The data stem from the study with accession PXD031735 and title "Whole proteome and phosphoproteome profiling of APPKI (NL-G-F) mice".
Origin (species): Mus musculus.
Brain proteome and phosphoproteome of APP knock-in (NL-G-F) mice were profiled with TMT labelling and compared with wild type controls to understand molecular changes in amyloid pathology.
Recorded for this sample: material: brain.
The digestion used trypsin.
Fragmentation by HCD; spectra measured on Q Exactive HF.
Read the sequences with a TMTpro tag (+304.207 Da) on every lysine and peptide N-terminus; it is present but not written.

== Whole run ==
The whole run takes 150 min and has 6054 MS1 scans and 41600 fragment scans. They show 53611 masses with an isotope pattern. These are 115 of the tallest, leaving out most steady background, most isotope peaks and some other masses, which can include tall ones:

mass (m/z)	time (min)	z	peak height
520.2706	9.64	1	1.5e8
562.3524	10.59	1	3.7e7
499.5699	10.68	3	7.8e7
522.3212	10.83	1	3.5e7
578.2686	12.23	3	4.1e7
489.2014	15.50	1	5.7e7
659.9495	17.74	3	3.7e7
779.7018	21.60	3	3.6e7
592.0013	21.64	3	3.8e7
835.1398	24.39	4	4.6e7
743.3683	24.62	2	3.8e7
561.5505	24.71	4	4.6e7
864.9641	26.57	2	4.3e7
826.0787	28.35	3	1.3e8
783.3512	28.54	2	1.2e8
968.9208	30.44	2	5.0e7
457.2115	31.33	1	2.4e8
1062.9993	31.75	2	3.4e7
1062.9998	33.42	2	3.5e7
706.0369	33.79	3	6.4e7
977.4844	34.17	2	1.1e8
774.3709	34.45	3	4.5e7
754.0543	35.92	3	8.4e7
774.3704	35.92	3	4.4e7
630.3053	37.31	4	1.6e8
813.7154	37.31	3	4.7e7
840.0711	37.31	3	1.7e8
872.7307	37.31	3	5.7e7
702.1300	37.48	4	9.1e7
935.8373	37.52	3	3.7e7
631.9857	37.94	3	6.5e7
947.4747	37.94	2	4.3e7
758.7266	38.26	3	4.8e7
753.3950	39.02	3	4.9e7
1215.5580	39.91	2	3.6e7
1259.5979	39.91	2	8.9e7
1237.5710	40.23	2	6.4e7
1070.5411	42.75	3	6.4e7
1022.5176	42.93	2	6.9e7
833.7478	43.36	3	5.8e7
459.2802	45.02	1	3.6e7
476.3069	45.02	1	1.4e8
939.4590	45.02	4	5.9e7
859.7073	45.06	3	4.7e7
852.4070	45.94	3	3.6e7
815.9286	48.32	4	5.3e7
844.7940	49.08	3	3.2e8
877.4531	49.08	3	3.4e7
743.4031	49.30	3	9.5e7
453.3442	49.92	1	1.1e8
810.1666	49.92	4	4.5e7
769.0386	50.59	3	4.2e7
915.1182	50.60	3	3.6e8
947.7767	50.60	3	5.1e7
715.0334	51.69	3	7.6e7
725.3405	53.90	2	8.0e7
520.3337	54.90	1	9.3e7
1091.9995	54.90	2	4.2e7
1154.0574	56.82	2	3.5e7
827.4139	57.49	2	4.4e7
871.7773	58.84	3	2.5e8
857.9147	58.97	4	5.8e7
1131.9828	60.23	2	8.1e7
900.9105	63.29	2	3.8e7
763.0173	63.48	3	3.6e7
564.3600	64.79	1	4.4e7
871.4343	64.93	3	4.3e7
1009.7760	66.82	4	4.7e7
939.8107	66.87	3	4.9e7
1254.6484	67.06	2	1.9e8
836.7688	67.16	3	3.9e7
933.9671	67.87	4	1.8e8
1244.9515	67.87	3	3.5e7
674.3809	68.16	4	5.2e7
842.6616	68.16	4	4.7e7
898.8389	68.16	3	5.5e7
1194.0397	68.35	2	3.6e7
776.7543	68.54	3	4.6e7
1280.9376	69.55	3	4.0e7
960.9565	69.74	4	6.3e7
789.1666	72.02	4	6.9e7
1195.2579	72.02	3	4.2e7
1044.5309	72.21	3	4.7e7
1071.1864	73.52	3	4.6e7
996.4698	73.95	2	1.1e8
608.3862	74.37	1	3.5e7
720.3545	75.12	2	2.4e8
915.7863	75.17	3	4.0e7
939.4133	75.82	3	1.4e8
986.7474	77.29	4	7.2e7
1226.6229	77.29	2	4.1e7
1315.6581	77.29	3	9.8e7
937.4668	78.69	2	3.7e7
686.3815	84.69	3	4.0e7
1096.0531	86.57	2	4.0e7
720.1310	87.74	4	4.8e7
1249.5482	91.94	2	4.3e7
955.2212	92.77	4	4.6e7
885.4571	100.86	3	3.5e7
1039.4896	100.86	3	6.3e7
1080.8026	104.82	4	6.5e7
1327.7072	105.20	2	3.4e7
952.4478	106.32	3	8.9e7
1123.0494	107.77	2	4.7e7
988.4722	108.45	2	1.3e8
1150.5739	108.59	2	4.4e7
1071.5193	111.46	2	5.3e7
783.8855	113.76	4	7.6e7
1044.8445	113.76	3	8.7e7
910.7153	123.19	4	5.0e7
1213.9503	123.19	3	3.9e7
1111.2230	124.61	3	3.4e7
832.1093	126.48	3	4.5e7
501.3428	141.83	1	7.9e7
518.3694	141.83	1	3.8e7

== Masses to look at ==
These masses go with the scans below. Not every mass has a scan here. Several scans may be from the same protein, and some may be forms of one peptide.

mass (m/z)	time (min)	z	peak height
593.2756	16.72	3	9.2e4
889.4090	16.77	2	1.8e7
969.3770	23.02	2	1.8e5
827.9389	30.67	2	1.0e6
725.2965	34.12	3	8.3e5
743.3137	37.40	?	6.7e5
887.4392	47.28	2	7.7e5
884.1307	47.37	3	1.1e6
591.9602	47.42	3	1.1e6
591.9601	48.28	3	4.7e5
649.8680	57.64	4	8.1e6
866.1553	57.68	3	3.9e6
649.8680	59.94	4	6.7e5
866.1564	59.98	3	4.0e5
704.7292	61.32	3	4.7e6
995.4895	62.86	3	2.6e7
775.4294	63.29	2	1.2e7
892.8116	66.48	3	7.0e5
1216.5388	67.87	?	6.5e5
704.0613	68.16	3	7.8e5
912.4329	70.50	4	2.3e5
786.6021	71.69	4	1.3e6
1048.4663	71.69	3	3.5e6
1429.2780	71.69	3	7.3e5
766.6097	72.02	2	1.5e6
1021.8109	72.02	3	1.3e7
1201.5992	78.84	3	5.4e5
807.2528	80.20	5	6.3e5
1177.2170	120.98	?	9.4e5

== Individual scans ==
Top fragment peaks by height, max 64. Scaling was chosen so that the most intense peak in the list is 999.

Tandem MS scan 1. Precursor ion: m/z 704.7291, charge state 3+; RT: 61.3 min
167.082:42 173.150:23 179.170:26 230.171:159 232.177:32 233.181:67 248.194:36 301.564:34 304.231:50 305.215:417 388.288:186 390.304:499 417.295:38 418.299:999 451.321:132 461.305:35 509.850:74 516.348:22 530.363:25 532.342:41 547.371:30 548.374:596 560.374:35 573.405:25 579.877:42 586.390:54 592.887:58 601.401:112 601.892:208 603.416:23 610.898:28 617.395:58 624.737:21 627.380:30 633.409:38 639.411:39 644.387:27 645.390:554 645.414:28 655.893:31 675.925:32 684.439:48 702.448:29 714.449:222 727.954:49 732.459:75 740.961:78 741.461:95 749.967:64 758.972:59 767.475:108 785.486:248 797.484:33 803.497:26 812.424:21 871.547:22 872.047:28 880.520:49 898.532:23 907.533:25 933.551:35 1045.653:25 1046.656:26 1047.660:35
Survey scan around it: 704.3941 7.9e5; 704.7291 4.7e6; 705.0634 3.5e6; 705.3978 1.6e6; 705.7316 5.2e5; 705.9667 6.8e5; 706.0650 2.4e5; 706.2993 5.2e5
Proposed peptide: IPAKTT(ph)PS(ph)PK
Conf.: probable
Could also be: none in contention
Source protein: Microtubule-associated protein tau (Mapt, P10637)
Annotation: 305.22 (tag ion) | 390.30 (a1+) | 418.30 (b1+) | 451.32 (y1+) | 509.85 (b4++) | 530.36 (y2-H2O+) | 548.37 (y2+) | 560.37 (b5++) | 586.39 (b3+) | 601.40 (int. PAK) | 601.89 (b6-H3PO4++) | 617.40 (y3-H3PO4+) | 702.45 (int. PAKT) | 714.45 (y4-H3PO4+) | 812.42 (y4+)

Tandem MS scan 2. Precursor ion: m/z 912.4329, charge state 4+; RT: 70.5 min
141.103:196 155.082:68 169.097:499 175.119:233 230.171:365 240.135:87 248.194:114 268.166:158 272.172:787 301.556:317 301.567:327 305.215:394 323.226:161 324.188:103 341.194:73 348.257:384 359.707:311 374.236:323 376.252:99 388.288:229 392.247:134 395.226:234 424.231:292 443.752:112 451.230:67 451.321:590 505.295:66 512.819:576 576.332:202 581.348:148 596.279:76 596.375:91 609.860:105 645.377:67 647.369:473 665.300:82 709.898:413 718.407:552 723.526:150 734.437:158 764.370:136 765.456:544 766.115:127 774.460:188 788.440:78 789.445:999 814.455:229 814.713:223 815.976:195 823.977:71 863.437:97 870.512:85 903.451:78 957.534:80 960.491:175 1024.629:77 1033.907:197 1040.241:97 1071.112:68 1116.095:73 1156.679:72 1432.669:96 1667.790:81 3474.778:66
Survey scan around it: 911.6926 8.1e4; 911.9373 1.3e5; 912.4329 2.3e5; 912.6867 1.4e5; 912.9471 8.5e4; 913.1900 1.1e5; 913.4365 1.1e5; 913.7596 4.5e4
Proposed peptide: AKTDHGAEIVYKS(ph)PVVS(ph)GDT(ph)S(ph)PR
Conf.: uncertain
Could also be: AKTDHGAEIVY(ph)KSPVVS(ph)GDT(ph)S(ph)PR, outside chance; AKTDHGAEIVY(ph)KS(ph)PVVS(ph)GDTS(ph)PR, outside chance; AKTDHGAEIVY(ph)KS(ph)PVVSGDT(ph)S(ph)PR, outside chance
The site of the modification is ambiguous.
Source protein: Microtubule-associated protein tau (Mapt, P10637)
Annotation, assuming the first: 175.12 (y1+) | 272.17 (y2+) | 305.22 (tag ion) | 341.19 (y3-H3PO4+) | 348.26 (a1+) | 376.25 (b1+) | 512.82 (b4++) | 581.35 (b5++) | 609.86 (b6++) | 645.38 (b7++) | 709.90 (b8++) | 815.98 (b10++) | 1024.63 (b4+)

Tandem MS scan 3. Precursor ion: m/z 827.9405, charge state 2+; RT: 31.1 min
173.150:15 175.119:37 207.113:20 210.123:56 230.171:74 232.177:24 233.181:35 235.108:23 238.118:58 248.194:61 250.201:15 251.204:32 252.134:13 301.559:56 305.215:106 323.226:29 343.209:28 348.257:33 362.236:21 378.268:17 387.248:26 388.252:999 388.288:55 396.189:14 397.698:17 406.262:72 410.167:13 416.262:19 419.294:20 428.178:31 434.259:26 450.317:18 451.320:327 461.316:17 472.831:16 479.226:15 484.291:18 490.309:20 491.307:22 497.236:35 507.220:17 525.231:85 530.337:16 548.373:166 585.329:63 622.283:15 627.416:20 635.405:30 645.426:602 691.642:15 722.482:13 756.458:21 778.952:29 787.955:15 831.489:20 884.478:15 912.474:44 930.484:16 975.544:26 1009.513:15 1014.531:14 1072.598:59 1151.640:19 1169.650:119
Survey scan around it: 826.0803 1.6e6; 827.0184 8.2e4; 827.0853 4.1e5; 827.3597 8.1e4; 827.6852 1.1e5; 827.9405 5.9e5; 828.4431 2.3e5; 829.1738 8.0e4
Proposed peptide: T(ph)PPGSGEPPK
Conf.: secure
Could also be: none in contention
Source protein: Microtubule-associated protein tau (Mapt, P10637)
Annotation: 252.13 (int. PPG) | 305.22 (tag ion) | 396.19 (int. PPGSG) | 428.18 (int. PGSGE) | 451.32 (y1+) | 525.23 (int. PPGSGE) | 548.37 (y2+) | 585.33 (y9++) | 627.42 (y3-H2O+) | 645.43 (y3+) | 756.46 (y4-H2O+) | 778.95 (precursor-H3PO4++) | 831.49 (y5+) | 912.47 (b7-H3PO4+) | 975.54 (y7+) | 1072.60 (y8+) | 1151.64 (y9-H2O+) | 1169.65 (y9+)

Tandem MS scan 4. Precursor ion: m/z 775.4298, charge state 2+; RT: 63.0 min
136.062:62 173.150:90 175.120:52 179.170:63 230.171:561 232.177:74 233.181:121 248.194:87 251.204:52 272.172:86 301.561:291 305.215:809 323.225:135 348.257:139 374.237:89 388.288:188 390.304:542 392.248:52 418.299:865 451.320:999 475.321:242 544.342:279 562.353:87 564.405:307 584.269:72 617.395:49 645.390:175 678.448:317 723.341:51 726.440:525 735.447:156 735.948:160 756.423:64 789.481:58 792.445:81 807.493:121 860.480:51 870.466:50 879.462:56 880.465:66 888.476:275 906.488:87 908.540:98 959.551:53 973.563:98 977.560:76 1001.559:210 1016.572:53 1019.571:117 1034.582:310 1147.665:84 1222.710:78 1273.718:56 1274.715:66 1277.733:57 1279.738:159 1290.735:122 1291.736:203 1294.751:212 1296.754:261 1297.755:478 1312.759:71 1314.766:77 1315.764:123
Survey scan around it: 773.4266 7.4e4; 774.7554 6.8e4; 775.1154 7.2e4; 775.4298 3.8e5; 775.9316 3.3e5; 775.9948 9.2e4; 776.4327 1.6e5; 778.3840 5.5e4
Proposed peptide: IGS(ph)TENLK
Conf.: favoured
Could also be: IGST(ph)ENLK, outside chance
The site of the modification is ambiguous.
Source protein: Microtubule-associated protein tau (Mapt, P10637)
Annotation, assuming the first: 305.22 (tag ion) | 390.30 (a1+) | 418.30 (b1+) | 451.32 (y1+) | 475.32 (b2+) | 544.34 (b3-H3PO4+) | 564.41 (y2+) | 645.39 (b4-H3PO4+) | 678.45 (y3+) | 726.44 (precursor-H3PO4++) | 789.48 (y4-H2O+) | 807.49 (y4+) | 888.48 (b6-H3PO4+) | 908.54 (y5+) | 977.56 (y6-H3PO4+) | 1001.56 (b7-H3PO4+) | 1034.58 (y7-H3PO4+)

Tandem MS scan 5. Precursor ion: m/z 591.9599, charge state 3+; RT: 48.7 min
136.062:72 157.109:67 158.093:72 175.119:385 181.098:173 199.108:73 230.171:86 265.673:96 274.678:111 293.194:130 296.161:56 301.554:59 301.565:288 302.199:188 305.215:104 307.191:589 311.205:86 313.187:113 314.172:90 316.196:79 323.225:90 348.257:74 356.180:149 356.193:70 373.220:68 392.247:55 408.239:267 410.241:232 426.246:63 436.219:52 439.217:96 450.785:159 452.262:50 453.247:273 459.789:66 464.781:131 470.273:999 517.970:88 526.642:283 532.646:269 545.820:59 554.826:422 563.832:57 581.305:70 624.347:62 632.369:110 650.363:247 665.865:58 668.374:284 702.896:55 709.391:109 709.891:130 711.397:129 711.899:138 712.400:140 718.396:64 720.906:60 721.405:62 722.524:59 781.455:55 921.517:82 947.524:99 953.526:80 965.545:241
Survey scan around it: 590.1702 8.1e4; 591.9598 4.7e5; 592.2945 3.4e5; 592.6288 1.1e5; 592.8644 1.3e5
Proposed peptide: SRT(ph)PSLPT(ph)PPTR
Conf.: uncertain
Could also be: S(ph)RT(ph)PSLPTPPTR, outside chance; SRT(ph)PS(ph)LPTPPTR, outside chance; SRTPS(ph)LPT(ph)PPTR, outside chance
The site of the modification is ambiguous.
Source protein: Microtubule-associated protein tau (Mapt, P10637)
Annotation, assuming the first: 157.11 (y1-H2O+) | 158.09 (y1-NH3+) | 175.12 (y1+) | 265.67 (b2-H2O++) | 274.68 (b2++) | 296.16 (int. PPT) | 305.22 (tag ion) | 316.20 (b3-H3PO4++) | 356.18 (b3-H2O++) | 356.19 (y3-NH3+) | 373.22 (y3+) | 392.25 (b1+) | 408.24 (b5-H3PO4++) | 452.26 (y4-H2O+) | 453.25 (y4-NH3+) | 464.78 (b6-H3PO4++) | 470.27 (y4+) | 650.36 (y6-H3PO4+) | 947.52 (y9-H3PO4+)

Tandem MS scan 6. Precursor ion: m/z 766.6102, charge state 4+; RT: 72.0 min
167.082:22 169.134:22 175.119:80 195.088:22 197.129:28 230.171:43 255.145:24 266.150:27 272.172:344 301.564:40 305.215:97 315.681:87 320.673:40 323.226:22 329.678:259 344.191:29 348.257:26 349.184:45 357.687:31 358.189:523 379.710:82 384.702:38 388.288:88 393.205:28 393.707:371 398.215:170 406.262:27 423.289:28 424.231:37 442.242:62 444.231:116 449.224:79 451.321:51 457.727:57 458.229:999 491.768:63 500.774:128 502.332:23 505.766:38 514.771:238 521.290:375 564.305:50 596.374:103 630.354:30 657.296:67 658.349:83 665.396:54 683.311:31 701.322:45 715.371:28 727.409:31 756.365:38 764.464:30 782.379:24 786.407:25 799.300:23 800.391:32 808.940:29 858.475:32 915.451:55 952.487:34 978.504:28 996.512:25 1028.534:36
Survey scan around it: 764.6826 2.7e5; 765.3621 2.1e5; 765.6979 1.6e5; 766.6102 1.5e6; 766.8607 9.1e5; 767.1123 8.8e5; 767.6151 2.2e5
Proposed peptide: TDHGAEIVY(ph)KS(ph)PVVSGDTS(ph)PR
Conf.: probable
Could also be: TDHGAEIVY(ph)KS(ph)PVVSGDT(ph)SPR, outside chance
The site of the modification is ambiguous.
Source protein: Microtubule-associated protein tau (Mapt, P10637)
Annotation, assuming the first: 169.13 (int. PV-CO) | 175.12 (y1+) | 195.09 (int. HG) | 197.13 (int. PV) | 255.15 (y2-NH3+) | 272.17 (y2+) | 305.22 (tag ion) | 320.67 (b3-H2O++) | 329.68 (b3++) | 349.18 (b4-H2O++) | 358.19 (b4++) | 384.70 (b5-H2O++) | 393.71 (b5++) | 406.26 (b1+) | 442.24 (y4-H3PO4+) | 449.22 (b6-H2O++) | 458.23 (b6++) | 505.77 (b7-H2O++) | 514.77 (b7++) | 521.29 (b2+) | 564.31 (b8++) | 630.35 (a3+) | 658.35 (b3+) | 701.32 (y7-H3PO4+) | 715.37 (b4+) | 786.41 (b5+) | 799.30 (y7+) | 800.39 (y8-H3PO4+) | 915.45 (b6+) | 996.51 (y10-H3PO4+) | 1028.53 (b7+)

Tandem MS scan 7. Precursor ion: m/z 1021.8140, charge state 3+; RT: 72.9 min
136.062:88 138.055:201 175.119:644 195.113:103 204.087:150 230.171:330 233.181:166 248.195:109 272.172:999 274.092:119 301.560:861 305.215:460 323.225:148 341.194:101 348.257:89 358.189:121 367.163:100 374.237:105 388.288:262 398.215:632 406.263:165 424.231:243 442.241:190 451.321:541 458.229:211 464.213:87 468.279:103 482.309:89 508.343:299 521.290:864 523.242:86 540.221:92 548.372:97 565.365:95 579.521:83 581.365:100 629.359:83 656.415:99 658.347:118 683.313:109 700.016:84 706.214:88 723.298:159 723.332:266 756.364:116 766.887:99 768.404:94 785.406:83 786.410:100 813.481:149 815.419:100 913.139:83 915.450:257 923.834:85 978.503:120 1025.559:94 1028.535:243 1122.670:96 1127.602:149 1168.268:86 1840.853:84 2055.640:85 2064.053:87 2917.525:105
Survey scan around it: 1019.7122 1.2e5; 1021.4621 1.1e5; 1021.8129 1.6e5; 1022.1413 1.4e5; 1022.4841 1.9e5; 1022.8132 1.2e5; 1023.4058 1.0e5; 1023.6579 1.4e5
Proposed peptide: TDHGAEIVYKS(ph)PVVS(ph)GDTS(ph)PR
Conf.: outside chance
Could also be: TDHGAEIVY(ph)KSPVVS(ph)GDTS(ph)PR, outside chance; TDHGAEIVY(ph)KS(ph)PVVSGDTS(ph)PR, outside chance
The site of the modification is ambiguous.
Source protein: Microtubule-associated protein tau (Mapt, P10637)
Annotation, assuming the first: 175.12 (y1+) | 272.17 (y2+) | 305.22 (tag ion) | 341.19 (y3-H3PO4+) | 358.19 (b4++) | 406.26 (b1+) | 442.24 (y4-H3PO4+) | 458.23 (b6++) | 521.29 (b2+) | 540.22 (y4+) | 658.35 (b3+) | 768.40 (b5-H2O+) | 786.41 (b5+) | 915.45 (b6+) | 1028.54 (b7+) | 1127.60 (b8+)

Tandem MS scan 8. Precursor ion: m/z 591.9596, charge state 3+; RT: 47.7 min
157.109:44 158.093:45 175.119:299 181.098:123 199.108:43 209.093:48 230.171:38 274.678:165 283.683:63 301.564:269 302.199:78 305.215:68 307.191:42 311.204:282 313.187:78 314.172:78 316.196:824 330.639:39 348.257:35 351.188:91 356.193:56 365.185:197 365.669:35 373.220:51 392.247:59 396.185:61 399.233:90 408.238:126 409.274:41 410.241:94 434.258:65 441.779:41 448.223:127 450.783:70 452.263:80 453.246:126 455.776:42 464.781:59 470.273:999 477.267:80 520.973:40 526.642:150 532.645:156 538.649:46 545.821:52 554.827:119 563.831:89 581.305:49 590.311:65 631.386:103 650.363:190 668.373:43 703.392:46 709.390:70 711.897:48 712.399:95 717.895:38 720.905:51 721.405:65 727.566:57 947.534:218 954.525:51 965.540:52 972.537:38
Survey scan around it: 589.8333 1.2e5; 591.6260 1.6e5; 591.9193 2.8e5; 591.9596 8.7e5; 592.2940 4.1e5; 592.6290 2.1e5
Proposed peptide: SRT(ph)PSLPT(ph)PPTR
Conf.: favoured
Could also be: SRT(ph)PS(ph)LPTPPTR, outside chance
The site of the modification is ambiguous.
Source protein: Microtubule-associated protein tau (Mapt, P10637)
Annotation, assuming the first: 157.11 (y1-H2O+) | 158.09 (y1-NH3+) | 175.12 (y1+) | 181.10 (int. PT-H2O) | 199.11 (int. PT) | 274.68 (b2++) | 305.22 (tag ion) | 316.20 (b3-H3PO4++) | 356.19 (y3-NH3+) | 365.19 (b3++) | 365.67 (y6-H2O++) | 373.22 (y3+) | 392.25 (b1+) | 408.24 (b5-H3PO4++) | 448.22 (b5-H2O++) | 452.26 (y4-H2O+) | 453.25 (y4-NH3+) | 464.78 (b6-H3PO4++) | 470.27 (y4+) | 631.39 (b3-H3PO4+) | 650.36 (y6-H3PO4+) | 947.53 (y9-H3PO4+)

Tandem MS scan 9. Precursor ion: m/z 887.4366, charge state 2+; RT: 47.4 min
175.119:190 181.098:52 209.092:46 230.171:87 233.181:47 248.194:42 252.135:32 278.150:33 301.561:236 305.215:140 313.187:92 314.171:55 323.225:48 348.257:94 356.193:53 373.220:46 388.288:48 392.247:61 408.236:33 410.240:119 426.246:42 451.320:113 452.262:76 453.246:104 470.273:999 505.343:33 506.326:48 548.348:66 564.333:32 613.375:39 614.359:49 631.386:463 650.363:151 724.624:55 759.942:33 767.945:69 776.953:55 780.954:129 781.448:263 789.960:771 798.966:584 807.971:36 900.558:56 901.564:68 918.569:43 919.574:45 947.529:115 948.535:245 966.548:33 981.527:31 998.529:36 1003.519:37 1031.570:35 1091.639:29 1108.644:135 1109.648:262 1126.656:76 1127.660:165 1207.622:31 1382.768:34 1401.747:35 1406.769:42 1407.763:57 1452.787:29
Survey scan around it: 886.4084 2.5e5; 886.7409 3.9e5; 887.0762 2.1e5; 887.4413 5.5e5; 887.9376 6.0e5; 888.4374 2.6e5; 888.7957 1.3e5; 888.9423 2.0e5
Proposed peptide: SRT(ph)PSLPT(ph)PPTR
Conf.: probable
Could also be: SRT(ph)PS(ph)LPTPPTR, outside chance
The site of the modification is ambiguous.
Source protein: Microtubule-associated protein tau (Mapt, P10637)
Annotation, assuming the first: 175.12 (y1+) | 305.22 (tag ion) | 356.19 (y3-NH3+) | 373.22 (y3+) | 392.25 (b1+) | 452.26 (y4-H2O+) | 453.25 (y4-NH3+) | 470.27 (y4+) | 548.35 (b2+) | 631.39 (b3-H3PO4+) | 650.36 (y6-H3PO4+) | 947.53 (y9-H3PO4+)

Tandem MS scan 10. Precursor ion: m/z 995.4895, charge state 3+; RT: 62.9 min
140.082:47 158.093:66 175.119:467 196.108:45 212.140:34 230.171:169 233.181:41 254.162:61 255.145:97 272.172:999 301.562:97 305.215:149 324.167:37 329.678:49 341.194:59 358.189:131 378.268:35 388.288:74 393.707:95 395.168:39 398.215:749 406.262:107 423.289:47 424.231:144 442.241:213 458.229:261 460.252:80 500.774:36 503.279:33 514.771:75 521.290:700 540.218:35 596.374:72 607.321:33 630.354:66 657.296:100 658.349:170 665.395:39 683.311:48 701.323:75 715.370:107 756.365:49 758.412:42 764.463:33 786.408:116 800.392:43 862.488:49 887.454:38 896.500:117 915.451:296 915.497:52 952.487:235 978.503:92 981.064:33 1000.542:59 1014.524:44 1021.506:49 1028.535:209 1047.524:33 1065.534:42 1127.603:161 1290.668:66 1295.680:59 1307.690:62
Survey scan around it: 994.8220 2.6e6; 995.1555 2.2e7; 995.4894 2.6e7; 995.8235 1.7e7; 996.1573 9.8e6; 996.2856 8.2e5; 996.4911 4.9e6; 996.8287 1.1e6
Proposed peptide: TDHGAEIVYKS(ph)PVVSGDTS(ph)PR isolated at M+1
Conf.: secure
Could also be: none in contention
Source protein: Microtubule-associated protein tau (Mapt, P10637)
Annotation: 158.09 (y1-NH3+) | 175.12 (y1+) | 254.16 (y2-H2O+) | 255.15 (y2-NH3+) | 272.17 (y2+) | 305.22 (tag ion) | 329.68 (b3++) | 341.19 (y3-H3PO4+) | 358.19 (b4++) | 378.27 (a1+) | 393.71 (b5++) | 395.17 (int. HGAE) | 406.26 (b1+) | 442.24 (y4-H3PO4+) | 458.23 (b6++) | 503.28 (b2-H2O+) | 514.77 (b7++) | 521.29 (b2+) | 540.22 (y4+) | 596.37 (int. YK) | 630.35 (a3+) | 658.35 (b3+) | 701.32 (y7-H3PO4+) | 715.37 (b4+) | 758.41 (a5+) | 786.41 (b5+) | 800.39 (y8-H3PO4+) | 887.45 (a6+) | 896.50 (b11-H3PO4++) | 915.45 (b6+) | 1000.54 (a7+) | 1028.54 (b7+) | 1127.60 (b8+) | 1290.67 (b9+)

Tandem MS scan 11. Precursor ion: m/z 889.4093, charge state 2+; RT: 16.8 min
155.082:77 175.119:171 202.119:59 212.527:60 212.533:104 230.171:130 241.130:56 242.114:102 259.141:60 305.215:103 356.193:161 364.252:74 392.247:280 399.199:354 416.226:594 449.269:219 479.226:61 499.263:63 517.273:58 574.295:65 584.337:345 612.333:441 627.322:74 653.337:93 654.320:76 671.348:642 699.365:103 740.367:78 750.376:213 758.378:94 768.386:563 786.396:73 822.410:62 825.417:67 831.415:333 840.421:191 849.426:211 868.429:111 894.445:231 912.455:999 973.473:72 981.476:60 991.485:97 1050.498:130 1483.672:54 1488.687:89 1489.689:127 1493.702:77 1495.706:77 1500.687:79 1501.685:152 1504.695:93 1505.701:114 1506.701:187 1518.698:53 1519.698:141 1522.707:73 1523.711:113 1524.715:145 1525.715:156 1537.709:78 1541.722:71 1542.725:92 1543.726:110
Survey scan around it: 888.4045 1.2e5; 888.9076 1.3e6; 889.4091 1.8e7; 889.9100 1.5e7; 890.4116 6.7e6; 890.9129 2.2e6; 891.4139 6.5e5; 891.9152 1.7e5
Proposed peptide: SGYSS(ph)PGSPGTPGSR
Conf.: secure
Could also be: none in contention
Source protein: Microtubule-associated protein tau (Mapt, P10637)
Annotation: 155.08 (int. PG) | 175.12 (y1+) | 242.11 (int. PGS) | 305.22 (tag ion) | 364.25 (a1+) | 392.25 (b1+) | 399.20 (y4-NH3+) | 416.23 (y4+) | 449.27 (b2+) | 499.26 (y5-H2O+) | 517.27 (y5+) | 574.30 (y6+) | 584.34 (a3+) | 612.33 (b3+) | 653.34 (y7-H2O+) | 654.32 (y7-NH3+) | 671.35 (y7+) | 699.37 (b4+) | 740.37 (y8-H2O+) | 758.38 (y8+) | 768.39 (b5-H3PO4+) | 840.42 (precursor-H3PO4++) | 894.45 (y10-H2O+) | 912.46 (y10+) | 981.48 (y11-H3PO4+)

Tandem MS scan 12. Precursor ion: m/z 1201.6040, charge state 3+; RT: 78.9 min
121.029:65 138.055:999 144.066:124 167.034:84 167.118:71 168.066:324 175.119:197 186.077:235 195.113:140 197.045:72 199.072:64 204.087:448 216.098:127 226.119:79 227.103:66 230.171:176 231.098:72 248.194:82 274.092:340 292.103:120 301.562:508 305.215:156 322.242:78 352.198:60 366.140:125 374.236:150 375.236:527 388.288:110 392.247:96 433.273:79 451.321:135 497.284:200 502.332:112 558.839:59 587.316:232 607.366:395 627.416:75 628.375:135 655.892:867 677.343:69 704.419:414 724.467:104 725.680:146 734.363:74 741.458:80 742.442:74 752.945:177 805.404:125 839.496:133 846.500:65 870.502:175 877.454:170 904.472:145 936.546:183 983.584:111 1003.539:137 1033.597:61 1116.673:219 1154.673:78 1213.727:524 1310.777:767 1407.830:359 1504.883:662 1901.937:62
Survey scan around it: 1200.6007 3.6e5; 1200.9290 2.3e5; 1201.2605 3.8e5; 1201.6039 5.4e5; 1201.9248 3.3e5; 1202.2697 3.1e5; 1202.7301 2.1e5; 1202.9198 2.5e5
Proposed peptide: not identified

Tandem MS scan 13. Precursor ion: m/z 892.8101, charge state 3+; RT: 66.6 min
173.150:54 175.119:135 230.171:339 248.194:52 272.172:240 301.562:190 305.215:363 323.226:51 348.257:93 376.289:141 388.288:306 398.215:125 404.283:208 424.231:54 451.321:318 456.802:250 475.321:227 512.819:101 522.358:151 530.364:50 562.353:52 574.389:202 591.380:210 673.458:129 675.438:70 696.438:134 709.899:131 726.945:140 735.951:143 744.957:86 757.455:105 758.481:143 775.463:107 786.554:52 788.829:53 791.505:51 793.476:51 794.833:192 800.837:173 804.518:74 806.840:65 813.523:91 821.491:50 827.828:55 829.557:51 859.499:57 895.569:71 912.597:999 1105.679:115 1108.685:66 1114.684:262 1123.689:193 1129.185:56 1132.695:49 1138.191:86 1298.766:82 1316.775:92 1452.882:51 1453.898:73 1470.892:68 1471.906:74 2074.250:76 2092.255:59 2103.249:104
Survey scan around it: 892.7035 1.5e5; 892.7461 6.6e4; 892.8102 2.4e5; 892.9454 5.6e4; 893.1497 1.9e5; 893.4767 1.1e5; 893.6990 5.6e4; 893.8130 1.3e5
Proposed peptide: VAVVRT(ph)PPKS(ph)PSAS(ph)K
Conf.: favoured
Could also be: VAVVRT(ph)PPKSPS(ph)AS(ph)K, outside chance; VAVVRT(ph)PPKS(ph)PS(ph)ASK, outside chance
The site of the modification is ambiguous.
Source protein: Microtubule-associated protein tau (Mapt, P10637)
Annotation, assuming the first: 305.22 (tag ion) | 376.29 (a1+) | 404.28 (b1+) | 451.32 (y1+) | 456.80 (b6-H3PO4++) | 475.32 (b2+) | 574.39 (b3+) | 591.38 (y3-H3PO4+) | 673.46 (b4+) | 775.46 (y5-H3PO4+) | 829.56 (b5+) | 912.60 (b6-H3PO4+)

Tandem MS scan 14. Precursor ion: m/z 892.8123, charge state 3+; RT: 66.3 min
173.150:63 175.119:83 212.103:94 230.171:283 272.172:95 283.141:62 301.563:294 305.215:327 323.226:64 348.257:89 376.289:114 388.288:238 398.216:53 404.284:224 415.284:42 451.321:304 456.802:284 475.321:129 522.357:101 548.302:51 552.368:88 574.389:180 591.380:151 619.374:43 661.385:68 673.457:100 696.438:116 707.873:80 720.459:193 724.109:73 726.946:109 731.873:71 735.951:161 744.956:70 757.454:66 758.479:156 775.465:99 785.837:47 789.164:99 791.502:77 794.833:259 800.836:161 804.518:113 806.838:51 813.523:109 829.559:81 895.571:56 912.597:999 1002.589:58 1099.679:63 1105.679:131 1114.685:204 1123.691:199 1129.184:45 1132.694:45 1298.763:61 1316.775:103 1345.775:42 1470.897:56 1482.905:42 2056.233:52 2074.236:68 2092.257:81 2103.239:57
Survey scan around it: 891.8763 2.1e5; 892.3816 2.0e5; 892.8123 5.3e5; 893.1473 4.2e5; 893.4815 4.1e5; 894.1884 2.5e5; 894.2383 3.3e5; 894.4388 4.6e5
Proposed peptide: VAVVRT(ph)PPKS(ph)PSAS(ph)K
Conf.: favoured
Could also be: VAVVRT(ph)PPKSPS(ph)AS(ph)K, outside chance; VAVVRT(ph)PPKS(ph)PS(ph)ASK, outside chance
The site of the modification is ambiguous.
Source protein: Microtubule-associated protein tau (Mapt, P10637)
Annotation, assuming the first: 305.22 (tag ion) | 376.29 (a1+) | 404.28 (b1+) | 415.28 (b5++) | 451.32 (y1+) | 456.80 (b6-H3PO4++) | 475.32 (b2+) | 574.39 (b3+) | 591.38 (y3-H3PO4+) | 673.46 (b4+) | 775.47 (y5-H3PO4+) | 829.56 (b5+) | 912.60 (b6-H3PO4+)

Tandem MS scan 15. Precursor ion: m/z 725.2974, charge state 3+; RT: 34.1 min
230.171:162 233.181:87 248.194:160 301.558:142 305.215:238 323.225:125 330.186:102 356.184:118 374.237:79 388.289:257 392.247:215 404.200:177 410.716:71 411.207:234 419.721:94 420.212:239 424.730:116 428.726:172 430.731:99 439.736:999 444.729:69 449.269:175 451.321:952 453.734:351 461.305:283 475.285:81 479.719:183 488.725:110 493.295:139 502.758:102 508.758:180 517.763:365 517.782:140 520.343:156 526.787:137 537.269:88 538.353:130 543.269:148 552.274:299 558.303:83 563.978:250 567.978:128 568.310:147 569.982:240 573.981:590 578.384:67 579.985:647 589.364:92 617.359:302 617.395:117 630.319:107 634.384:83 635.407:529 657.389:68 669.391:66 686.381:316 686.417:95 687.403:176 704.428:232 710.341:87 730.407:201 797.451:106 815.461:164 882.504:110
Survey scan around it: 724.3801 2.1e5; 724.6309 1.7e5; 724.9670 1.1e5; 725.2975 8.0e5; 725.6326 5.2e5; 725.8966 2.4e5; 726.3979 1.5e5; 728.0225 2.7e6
Proposed peptide: no peptide assigned

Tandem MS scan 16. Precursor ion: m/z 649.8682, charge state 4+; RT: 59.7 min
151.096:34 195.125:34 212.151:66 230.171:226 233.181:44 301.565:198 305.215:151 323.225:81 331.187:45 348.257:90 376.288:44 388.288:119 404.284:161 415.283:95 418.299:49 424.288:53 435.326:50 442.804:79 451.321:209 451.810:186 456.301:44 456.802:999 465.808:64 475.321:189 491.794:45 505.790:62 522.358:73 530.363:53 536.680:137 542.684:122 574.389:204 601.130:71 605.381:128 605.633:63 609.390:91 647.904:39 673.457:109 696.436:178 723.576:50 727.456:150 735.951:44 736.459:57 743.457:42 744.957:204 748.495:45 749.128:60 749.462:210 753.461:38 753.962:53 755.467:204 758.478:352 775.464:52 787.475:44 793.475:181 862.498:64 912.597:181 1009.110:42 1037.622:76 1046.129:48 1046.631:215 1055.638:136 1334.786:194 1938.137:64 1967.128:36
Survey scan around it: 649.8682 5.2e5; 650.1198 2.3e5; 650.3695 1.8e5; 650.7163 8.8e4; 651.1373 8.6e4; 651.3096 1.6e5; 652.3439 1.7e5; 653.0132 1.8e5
Proposed peptide: VAVVRT(ph)PPKS(ph)PSASK
Conf.: secure
Could also be: none in contention
Source protein: Microtubule-associated protein tau (Mapt, P10637)
Annotation: 305.22 (tag ion) | 376.29 (a1+) | 404.28 (b1+) | 415.28 (b5++) | 451.32 (y1+) | 456.80 (b6-H3PO4++) | 475.32 (b2+) | 505.79 (b6++) | 530.36 (int. PK) | 574.39 (b3+) | 609.39 (y3+) | 647.90 (y7-H3PO4++) | 673.46 (b4+) | 696.44 (y8-H3PO4++) | 744.96 (y9-H3PO4++) | 775.46 (y5-H2O+) | 793.48 (y5+) | 862.50 (y6-H3PO4+) | 912.60 (b6-H3PO4+)

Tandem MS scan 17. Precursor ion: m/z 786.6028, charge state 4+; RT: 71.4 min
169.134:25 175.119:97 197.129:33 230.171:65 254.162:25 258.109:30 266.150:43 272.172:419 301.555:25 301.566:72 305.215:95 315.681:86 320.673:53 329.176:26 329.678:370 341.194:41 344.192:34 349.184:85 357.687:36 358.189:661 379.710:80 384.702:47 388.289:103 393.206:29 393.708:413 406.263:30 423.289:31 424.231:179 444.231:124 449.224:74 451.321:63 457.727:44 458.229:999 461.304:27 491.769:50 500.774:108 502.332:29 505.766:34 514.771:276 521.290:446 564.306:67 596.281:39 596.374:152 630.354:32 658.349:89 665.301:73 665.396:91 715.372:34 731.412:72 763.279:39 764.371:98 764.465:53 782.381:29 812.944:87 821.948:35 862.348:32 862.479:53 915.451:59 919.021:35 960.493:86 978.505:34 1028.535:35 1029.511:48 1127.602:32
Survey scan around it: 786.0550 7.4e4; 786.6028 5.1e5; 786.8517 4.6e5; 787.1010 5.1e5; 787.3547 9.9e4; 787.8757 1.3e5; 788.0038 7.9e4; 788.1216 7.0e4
Relative to scan 6, the neutral mass is about 79.97 Da heavier. The peaks in common include scan 6's b5++, b6+, b6++, b7+, b7++, b8++, y1+ and y2+.
Proposed peptide: TDHGAEIVYKS(ph)PVVS(ph)GDT(ph)S(ph)PR
Conf.: uncertain
Could also be: TDHGAEIVY(ph)KS(ph)PVVS(ph)GDTS(ph)PR, outside chance; TDHGAEIVY(ph)KS(ph)PVVSGDT(ph)S(ph)PR, outside chance; TDHGAEIVY(ph)KSPVVS(ph)GDT(ph)S(ph)PR, outside chance
The site of the modification is ambiguous.
Source protein: Microtubule-associated protein tau (Mapt, P10637)
Annotation, assuming the first: 169.13 (int. PV-CO) | 175.12 (y1+) | 197.13 (int. PV) | 254.16 (y2-H2O+) | 258.11 (int. GAE) | 272.17 (y2+) | 305.22 (tag ion) | 320.67 (b3-H2O++) | 329.68 (b3++) | 341.19 (y3-H3PO4+) | 349.18 (b4-H2O++) | 358.19 (b4++) | 384.70 (b5-H2O++) | 393.71 (b5++) | 406.26 (b1+) | 449.22 (b6-H2O++) | 458.23 (b6++) | 505.77 (b7-H2O++) | 514.77 (b7++) | 521.29 (b2+) | 564.31 (b8++) | 596.37 (int. YK) | 630.35 (a3+) | 658.35 (b3+) | 715.37 (b4+) | 915.45 (b6+) | 1028.54 (b7+) | 1127.60 (b8+)

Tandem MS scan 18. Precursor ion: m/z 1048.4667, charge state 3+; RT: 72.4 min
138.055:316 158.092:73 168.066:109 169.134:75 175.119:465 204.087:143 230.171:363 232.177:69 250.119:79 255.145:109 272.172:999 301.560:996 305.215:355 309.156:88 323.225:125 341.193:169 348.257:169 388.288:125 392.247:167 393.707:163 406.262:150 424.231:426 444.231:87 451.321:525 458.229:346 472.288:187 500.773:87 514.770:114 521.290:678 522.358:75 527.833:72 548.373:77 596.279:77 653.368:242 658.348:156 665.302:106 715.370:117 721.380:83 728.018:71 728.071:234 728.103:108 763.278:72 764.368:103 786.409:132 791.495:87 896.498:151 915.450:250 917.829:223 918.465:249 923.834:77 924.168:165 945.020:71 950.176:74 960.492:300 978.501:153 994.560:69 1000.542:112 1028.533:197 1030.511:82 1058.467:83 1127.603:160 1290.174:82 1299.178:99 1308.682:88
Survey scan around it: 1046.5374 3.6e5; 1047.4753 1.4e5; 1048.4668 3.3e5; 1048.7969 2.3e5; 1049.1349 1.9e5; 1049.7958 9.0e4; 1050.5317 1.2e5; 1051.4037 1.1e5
Against scan 6, the neutral mass is about 79.97 Da heavier. Shared peaks include that scan's b5+, b5++, b6+, b6++, b7+, b7++, y1+ and y2+.
Proposed peptide: TDHGAEIVYKS(ph)PVVS(ph)GDT(ph)S(ph)PR
Conf.: secure
Could also be: none in contention
Source protein: Microtubule-associated protein tau (Mapt, P10637)
Annotation: 158.09 (y1-NH3+) | 175.12 (y1+) | 255.15 (y2-NH3+) | 272.17 (y2+) | 305.22 (tag ion) | 341.19 (y3-H3PO4+) | 393.71 (b5++) | 406.26 (b1+) | 458.23 (b6++) | 514.77 (b7++) | 521.29 (b2+) | 658.35 (b3+) | 715.37 (b4+) | 786.41 (b5+) | 896.50 (b11-H3PO4++) | 915.45 (b6+) | 945.02 (b12-H3PO4++) | 994.56 (b13-H3PO4++) | 1000.54 (a7+) | 1028.53 (b7+) | 1127.60 (b8+)

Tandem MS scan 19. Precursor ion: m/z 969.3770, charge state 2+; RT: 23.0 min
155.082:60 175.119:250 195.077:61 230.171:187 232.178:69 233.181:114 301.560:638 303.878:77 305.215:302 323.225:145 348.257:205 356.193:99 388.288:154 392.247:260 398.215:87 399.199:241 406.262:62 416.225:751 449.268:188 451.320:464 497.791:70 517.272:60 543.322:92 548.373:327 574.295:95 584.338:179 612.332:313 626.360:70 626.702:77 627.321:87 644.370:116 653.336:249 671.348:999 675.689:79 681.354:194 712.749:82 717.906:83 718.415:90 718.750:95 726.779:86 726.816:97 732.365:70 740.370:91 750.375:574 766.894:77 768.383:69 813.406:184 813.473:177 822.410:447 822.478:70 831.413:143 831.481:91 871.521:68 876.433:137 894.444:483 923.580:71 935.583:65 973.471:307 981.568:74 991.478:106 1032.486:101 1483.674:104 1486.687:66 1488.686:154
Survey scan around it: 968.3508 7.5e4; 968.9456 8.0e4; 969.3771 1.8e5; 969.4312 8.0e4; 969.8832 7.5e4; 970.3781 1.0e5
Against scan 11, the neutral mass is about 159.94 Da heavier. Shared peaks include that scan's b1+, b2+, b3+, y1+, y4+, y5+, y6+ and y7+.
Proposed peptide: SGYS(ph)S(ph)PGS(ph)PGTPGSR
Conf.: probable
Could also be: none in contention
Source protein: Microtubule-associated protein tau (Mapt, P10637)
Annotation: 175.12 (y1+) | 305.22 (tag ion) | 392.25 (b1+) | 398.22 (y4-H2O+) | 399.20 (y4-NH3+) | 416.23 (y4+) | 449.27 (b2+) | 517.27 (y5+) | 574.30 (y6+) | 584.34 (a3+) | 612.33 (b3+) | 653.34 (y7-H2O+) | 671.35 (y7+) | 681.35 (b4-H3PO4+) | 740.37 (y8-H3PO4+) | 894.44 (y10-H3PO4+)

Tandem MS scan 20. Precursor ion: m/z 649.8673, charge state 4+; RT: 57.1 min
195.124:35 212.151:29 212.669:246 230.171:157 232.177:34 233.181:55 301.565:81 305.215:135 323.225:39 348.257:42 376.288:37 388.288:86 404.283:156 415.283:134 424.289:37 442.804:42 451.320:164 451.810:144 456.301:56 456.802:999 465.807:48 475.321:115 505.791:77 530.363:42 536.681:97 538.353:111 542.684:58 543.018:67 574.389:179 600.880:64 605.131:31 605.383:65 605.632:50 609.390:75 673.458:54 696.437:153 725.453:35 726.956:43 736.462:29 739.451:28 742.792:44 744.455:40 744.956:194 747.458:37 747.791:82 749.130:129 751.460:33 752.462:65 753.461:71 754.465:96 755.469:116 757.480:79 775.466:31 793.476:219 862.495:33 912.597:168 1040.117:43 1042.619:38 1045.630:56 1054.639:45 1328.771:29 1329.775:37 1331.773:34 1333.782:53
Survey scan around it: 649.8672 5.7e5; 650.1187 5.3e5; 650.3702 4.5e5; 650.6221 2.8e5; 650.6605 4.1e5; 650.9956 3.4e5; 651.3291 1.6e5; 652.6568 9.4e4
Same precursor as scan 16, but 3 min earlier. Recurring here: that scan's b2+, b3+, b4+, b5++, b6++, y1+, y3+ and y5+.
Proposed peptide: VAVVRT(ph)PPKS(ph)PSASK
Conf.: secure
Could also be: none in contention
Source protein: Microtubule-associated protein tau (Mapt, P10637)
Annotation: 305.22 (tag ion) | 376.29 (a1+) | 404.28 (b1+) | 415.28 (b5++) | 451.32 (y1+) | 456.80 (b6-H3PO4++) | 475.32 (b2+) | 505.79 (b6++) | 530.36 (int. PK) | 538.35 (y2+) | 574.39 (b3+) | 609.39 (y3+) | 673.46 (b4+) | 744.96 (y9-H3PO4++) | 775.47 (y5-H2O+) | 793.48 (y5+) | 862.50 (y6-H3PO4+) | 912.60 (b6-H3PO4+)

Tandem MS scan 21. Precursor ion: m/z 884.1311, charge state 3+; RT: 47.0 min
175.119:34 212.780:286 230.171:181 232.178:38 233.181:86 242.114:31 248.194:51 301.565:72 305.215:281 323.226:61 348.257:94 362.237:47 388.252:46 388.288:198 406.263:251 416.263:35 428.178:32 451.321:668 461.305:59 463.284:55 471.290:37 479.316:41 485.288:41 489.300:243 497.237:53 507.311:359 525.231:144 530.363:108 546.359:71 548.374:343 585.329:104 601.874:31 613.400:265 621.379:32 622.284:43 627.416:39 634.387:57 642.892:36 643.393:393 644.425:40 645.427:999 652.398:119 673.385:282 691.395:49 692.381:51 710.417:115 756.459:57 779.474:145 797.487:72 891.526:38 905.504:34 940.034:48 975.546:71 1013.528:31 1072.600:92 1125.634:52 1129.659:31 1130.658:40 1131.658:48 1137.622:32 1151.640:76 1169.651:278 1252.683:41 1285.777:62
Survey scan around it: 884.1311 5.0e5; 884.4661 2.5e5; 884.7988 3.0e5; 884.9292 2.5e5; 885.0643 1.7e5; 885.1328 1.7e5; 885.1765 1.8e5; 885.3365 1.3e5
Against scan 3, this peptide measures about 995.51 Da heavier. Recurring here: that scan's y1+, y2+, y3+, y7+, y8+, y9+ and y9++.
Proposed peptide: TTPS(ph)PKT(ph)PPGSGEPPK
Conf.: secure
Could also be: none in contention
Source protein: Microtubule-associated protein tau (Mapt, P10637)
Annotation: 242.11 (int. PGS) | 305.22 (tag ion) | 406.26 (b1+) | 428.18 (int. PGSGE) | 451.32 (y1+) | 479.32 (a2+) | 489.30 (b2-H2O+) | 507.31 (b2+) | 525.23 (int. PPGSGE) | 530.36 (y2-H2O+) | 548.37 (y2+) | 585.33 (y9++) | 601.87 (b6-H3PO4++) | 627.42 (y3-H2O+) | 645.43 (y3+) | 673.39 (b4-H3PO4+) | 692.38 (b7-H3PO4++) | 756.46 (y4-H2O+) | 891.53 (y12-H3PO4++) | 975.55 (y7+) | 1072.60 (y8+) | 1151.64 (y9-H2O+) | 1169.65 (y9+) | 1252.68 (y10-H3PO4+)

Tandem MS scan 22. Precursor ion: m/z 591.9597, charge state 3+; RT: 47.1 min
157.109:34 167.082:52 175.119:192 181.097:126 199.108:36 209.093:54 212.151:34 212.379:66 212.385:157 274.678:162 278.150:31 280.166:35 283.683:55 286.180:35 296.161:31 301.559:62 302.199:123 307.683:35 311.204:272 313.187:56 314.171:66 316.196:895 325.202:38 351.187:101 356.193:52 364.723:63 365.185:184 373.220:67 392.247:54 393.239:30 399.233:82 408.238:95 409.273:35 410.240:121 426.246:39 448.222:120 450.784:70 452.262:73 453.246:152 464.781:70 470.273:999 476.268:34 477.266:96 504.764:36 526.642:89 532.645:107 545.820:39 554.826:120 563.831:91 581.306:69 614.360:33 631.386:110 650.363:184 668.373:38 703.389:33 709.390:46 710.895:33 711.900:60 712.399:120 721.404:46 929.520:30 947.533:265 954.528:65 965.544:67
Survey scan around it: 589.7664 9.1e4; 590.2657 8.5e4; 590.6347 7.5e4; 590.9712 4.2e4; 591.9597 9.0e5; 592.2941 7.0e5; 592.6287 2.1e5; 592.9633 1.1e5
Same neutral mass as scan 9, at another charge and at about the same time. A modification may sit on another residue here, which would move the fragments between the two sites. Shared peaks include scan 9's b1+, y1+, y3+ and y4+.
Proposed peptide: SRT(ph)PS(ph)LPTPPTR
Conf.: uncertain
Could also be: SRT(ph)PSLPT(ph)PPTR, uncertain
The site of the modification is ambiguous.
Source protein: Microtubule-associated protein tau (Mapt, P10637)
Annotation, assuming the first: 157.11 (y1-H2O+) | 175.12 (y1+) | 181.10 (int. PT-H2O) | 199.11 (int. PT) | 274.68 (b2++) | 278.15 (int. PTP-H2O) | 296.16 (int. PTP) | 316.20 (b3-H3PO4++) | 356.19 (y3-NH3+) | 364.72 (b4-H3PO4++) | 365.19 (b3++) | 373.22 (y3+) | 392.25 (b1+) | 448.22 (b5-H3PO4++) | 452.26 (y4-H2O+) | 453.25 (y4-NH3+) | 470.27 (y4+) | 504.76 (b6-H3PO4++) | 631.39 (b3-H3PO4+) | 650.36 (y6-H2O+) | 668.37 (y6+) | 947.53 (y9-H3PO4+)

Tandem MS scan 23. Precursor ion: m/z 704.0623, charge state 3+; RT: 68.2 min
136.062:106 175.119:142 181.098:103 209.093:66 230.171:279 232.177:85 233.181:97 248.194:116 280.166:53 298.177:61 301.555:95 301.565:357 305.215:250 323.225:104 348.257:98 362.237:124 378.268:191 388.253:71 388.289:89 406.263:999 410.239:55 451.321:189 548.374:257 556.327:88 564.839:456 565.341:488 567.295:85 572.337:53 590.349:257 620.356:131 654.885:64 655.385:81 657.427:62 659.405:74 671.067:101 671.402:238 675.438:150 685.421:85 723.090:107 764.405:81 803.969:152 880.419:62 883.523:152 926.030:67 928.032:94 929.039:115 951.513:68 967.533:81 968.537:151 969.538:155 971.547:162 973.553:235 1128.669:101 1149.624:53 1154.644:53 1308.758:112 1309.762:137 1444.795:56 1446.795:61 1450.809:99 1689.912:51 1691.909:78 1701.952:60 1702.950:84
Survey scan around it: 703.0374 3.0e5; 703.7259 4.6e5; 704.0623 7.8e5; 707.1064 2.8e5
Proposed peptide: TPSLPT(ph)PPTREPK isolated at M+1
Conf.: probable
Could also be: none in contention
Source protein: Microtubule-associated protein tau (Mapt, P10637)
Annotation: 280.17 (int. PSL-H2O) | 298.18 (int. PSL) | 305.22 (tag ion) | 378.27 (a1+) | 406.26 (b1+) | 451.32 (y1+) | 548.37 (y2+) | 556.33 (y7-NH3++) | 564.84 (y7++) | 565.34 (y7++ 13C) | 572.34 (b3-H2O+) | 590.35 (b3+) | 654.89 (y9-H3PO4++) | 655.39 (y9-H3PO4++ 13C) | 659.41 (y3-H2O+) | 671.07 (precursor-H3PO4+++) | 671.40 (precursor-H3PO4+++ 13C) | 685.42 (b4-H2O+) | 883.52 (b6-H3PO4+) | 1128.67 (y7+) | 1308.76 (y9-H3PO4+) | 1309.76 (y9-H3PO4+ 13C)

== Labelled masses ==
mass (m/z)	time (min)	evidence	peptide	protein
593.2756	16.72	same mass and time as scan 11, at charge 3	SGYSS(ph)PGSPGTPGSR	Mapt
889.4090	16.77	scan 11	SGYSS(ph)PGSPGTPGSR	Mapt
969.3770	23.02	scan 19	SGYS(ph)S(ph)PGS(ph)PGTPGSR	Mapt
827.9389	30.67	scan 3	T(ph)PPGSGEPPK	Mapt
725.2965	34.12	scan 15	unknown	-
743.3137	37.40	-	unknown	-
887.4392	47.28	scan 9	SRT(ph)PSLPT(ph)PPTR (site uncertain)	Mapt
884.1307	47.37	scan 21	TTPS(ph)PKT(ph)PPGSGEPPK	Mapt
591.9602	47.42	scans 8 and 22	SRT(ph)PSLPT(ph)PPTR (site uncertain)	Mapt
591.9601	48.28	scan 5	SRT(ph)PSLPT(ph)PPTR (site uncertain)	Mapt
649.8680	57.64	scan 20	VAVVRT(ph)PPKS(ph)PSASK	Mapt
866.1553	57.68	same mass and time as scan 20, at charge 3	VAVVRT(ph)PPKS(ph)PSASK	Mapt
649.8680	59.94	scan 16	VAVVRT(ph)PPKS(ph)PSASK	Mapt
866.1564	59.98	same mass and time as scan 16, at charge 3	VAVVRT(ph)PPKS(ph)PSASK	Mapt
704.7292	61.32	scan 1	IPAKTT(ph)PS(ph)PK	Mapt
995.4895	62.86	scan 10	TDHGAEIVYKS(ph)PVVSGDTS(ph)PR isolated at M+1	Mapt
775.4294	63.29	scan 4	IGS(ph)TENLK (site uncertain)	Mapt
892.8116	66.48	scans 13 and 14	VAVVRT(ph)PPKS(ph)PSAS(ph)K (site uncertain)	Mapt
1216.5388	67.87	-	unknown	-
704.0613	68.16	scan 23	TPSLPT(ph)PPTREPK isolated at M+1	Mapt
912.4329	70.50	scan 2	AKTDHGAEIVYKS(ph)PVVS(ph)GDT(ph)S(ph)PR (site uncertain)	Mapt
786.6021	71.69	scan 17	TDHGAEIVYKS(ph)PVVS(ph)GDT(ph)S(ph)PR (site uncertain)	Mapt
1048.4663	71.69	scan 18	TDHGAEIVYKS(ph)PVVS(ph)GDT(ph)S(ph)PR	Mapt
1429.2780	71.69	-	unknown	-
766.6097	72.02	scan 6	TDHGAEIVY(ph)KS(ph)PVVSGDTS(ph)PR (site uncertain)	Mapt
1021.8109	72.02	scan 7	TDHGAEIVYKS(ph)PVVS(ph)GDTS(ph)PR (site uncertain)	Mapt
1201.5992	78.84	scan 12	unknown	-
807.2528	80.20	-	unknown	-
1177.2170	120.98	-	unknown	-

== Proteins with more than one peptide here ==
- Scans 1, 2, 3, 4, 5, 6, 7, 8, 9, 10, 11, 13, 14, 16, 17, 18, 19, 20, 21, 22 and 23: 10 peptides of Microtubule-associated protein tau (Mapt, P10637). These scans cover residues 463-482, 487-516, 518-532, 552-559 and 676-698 of its 733 residues.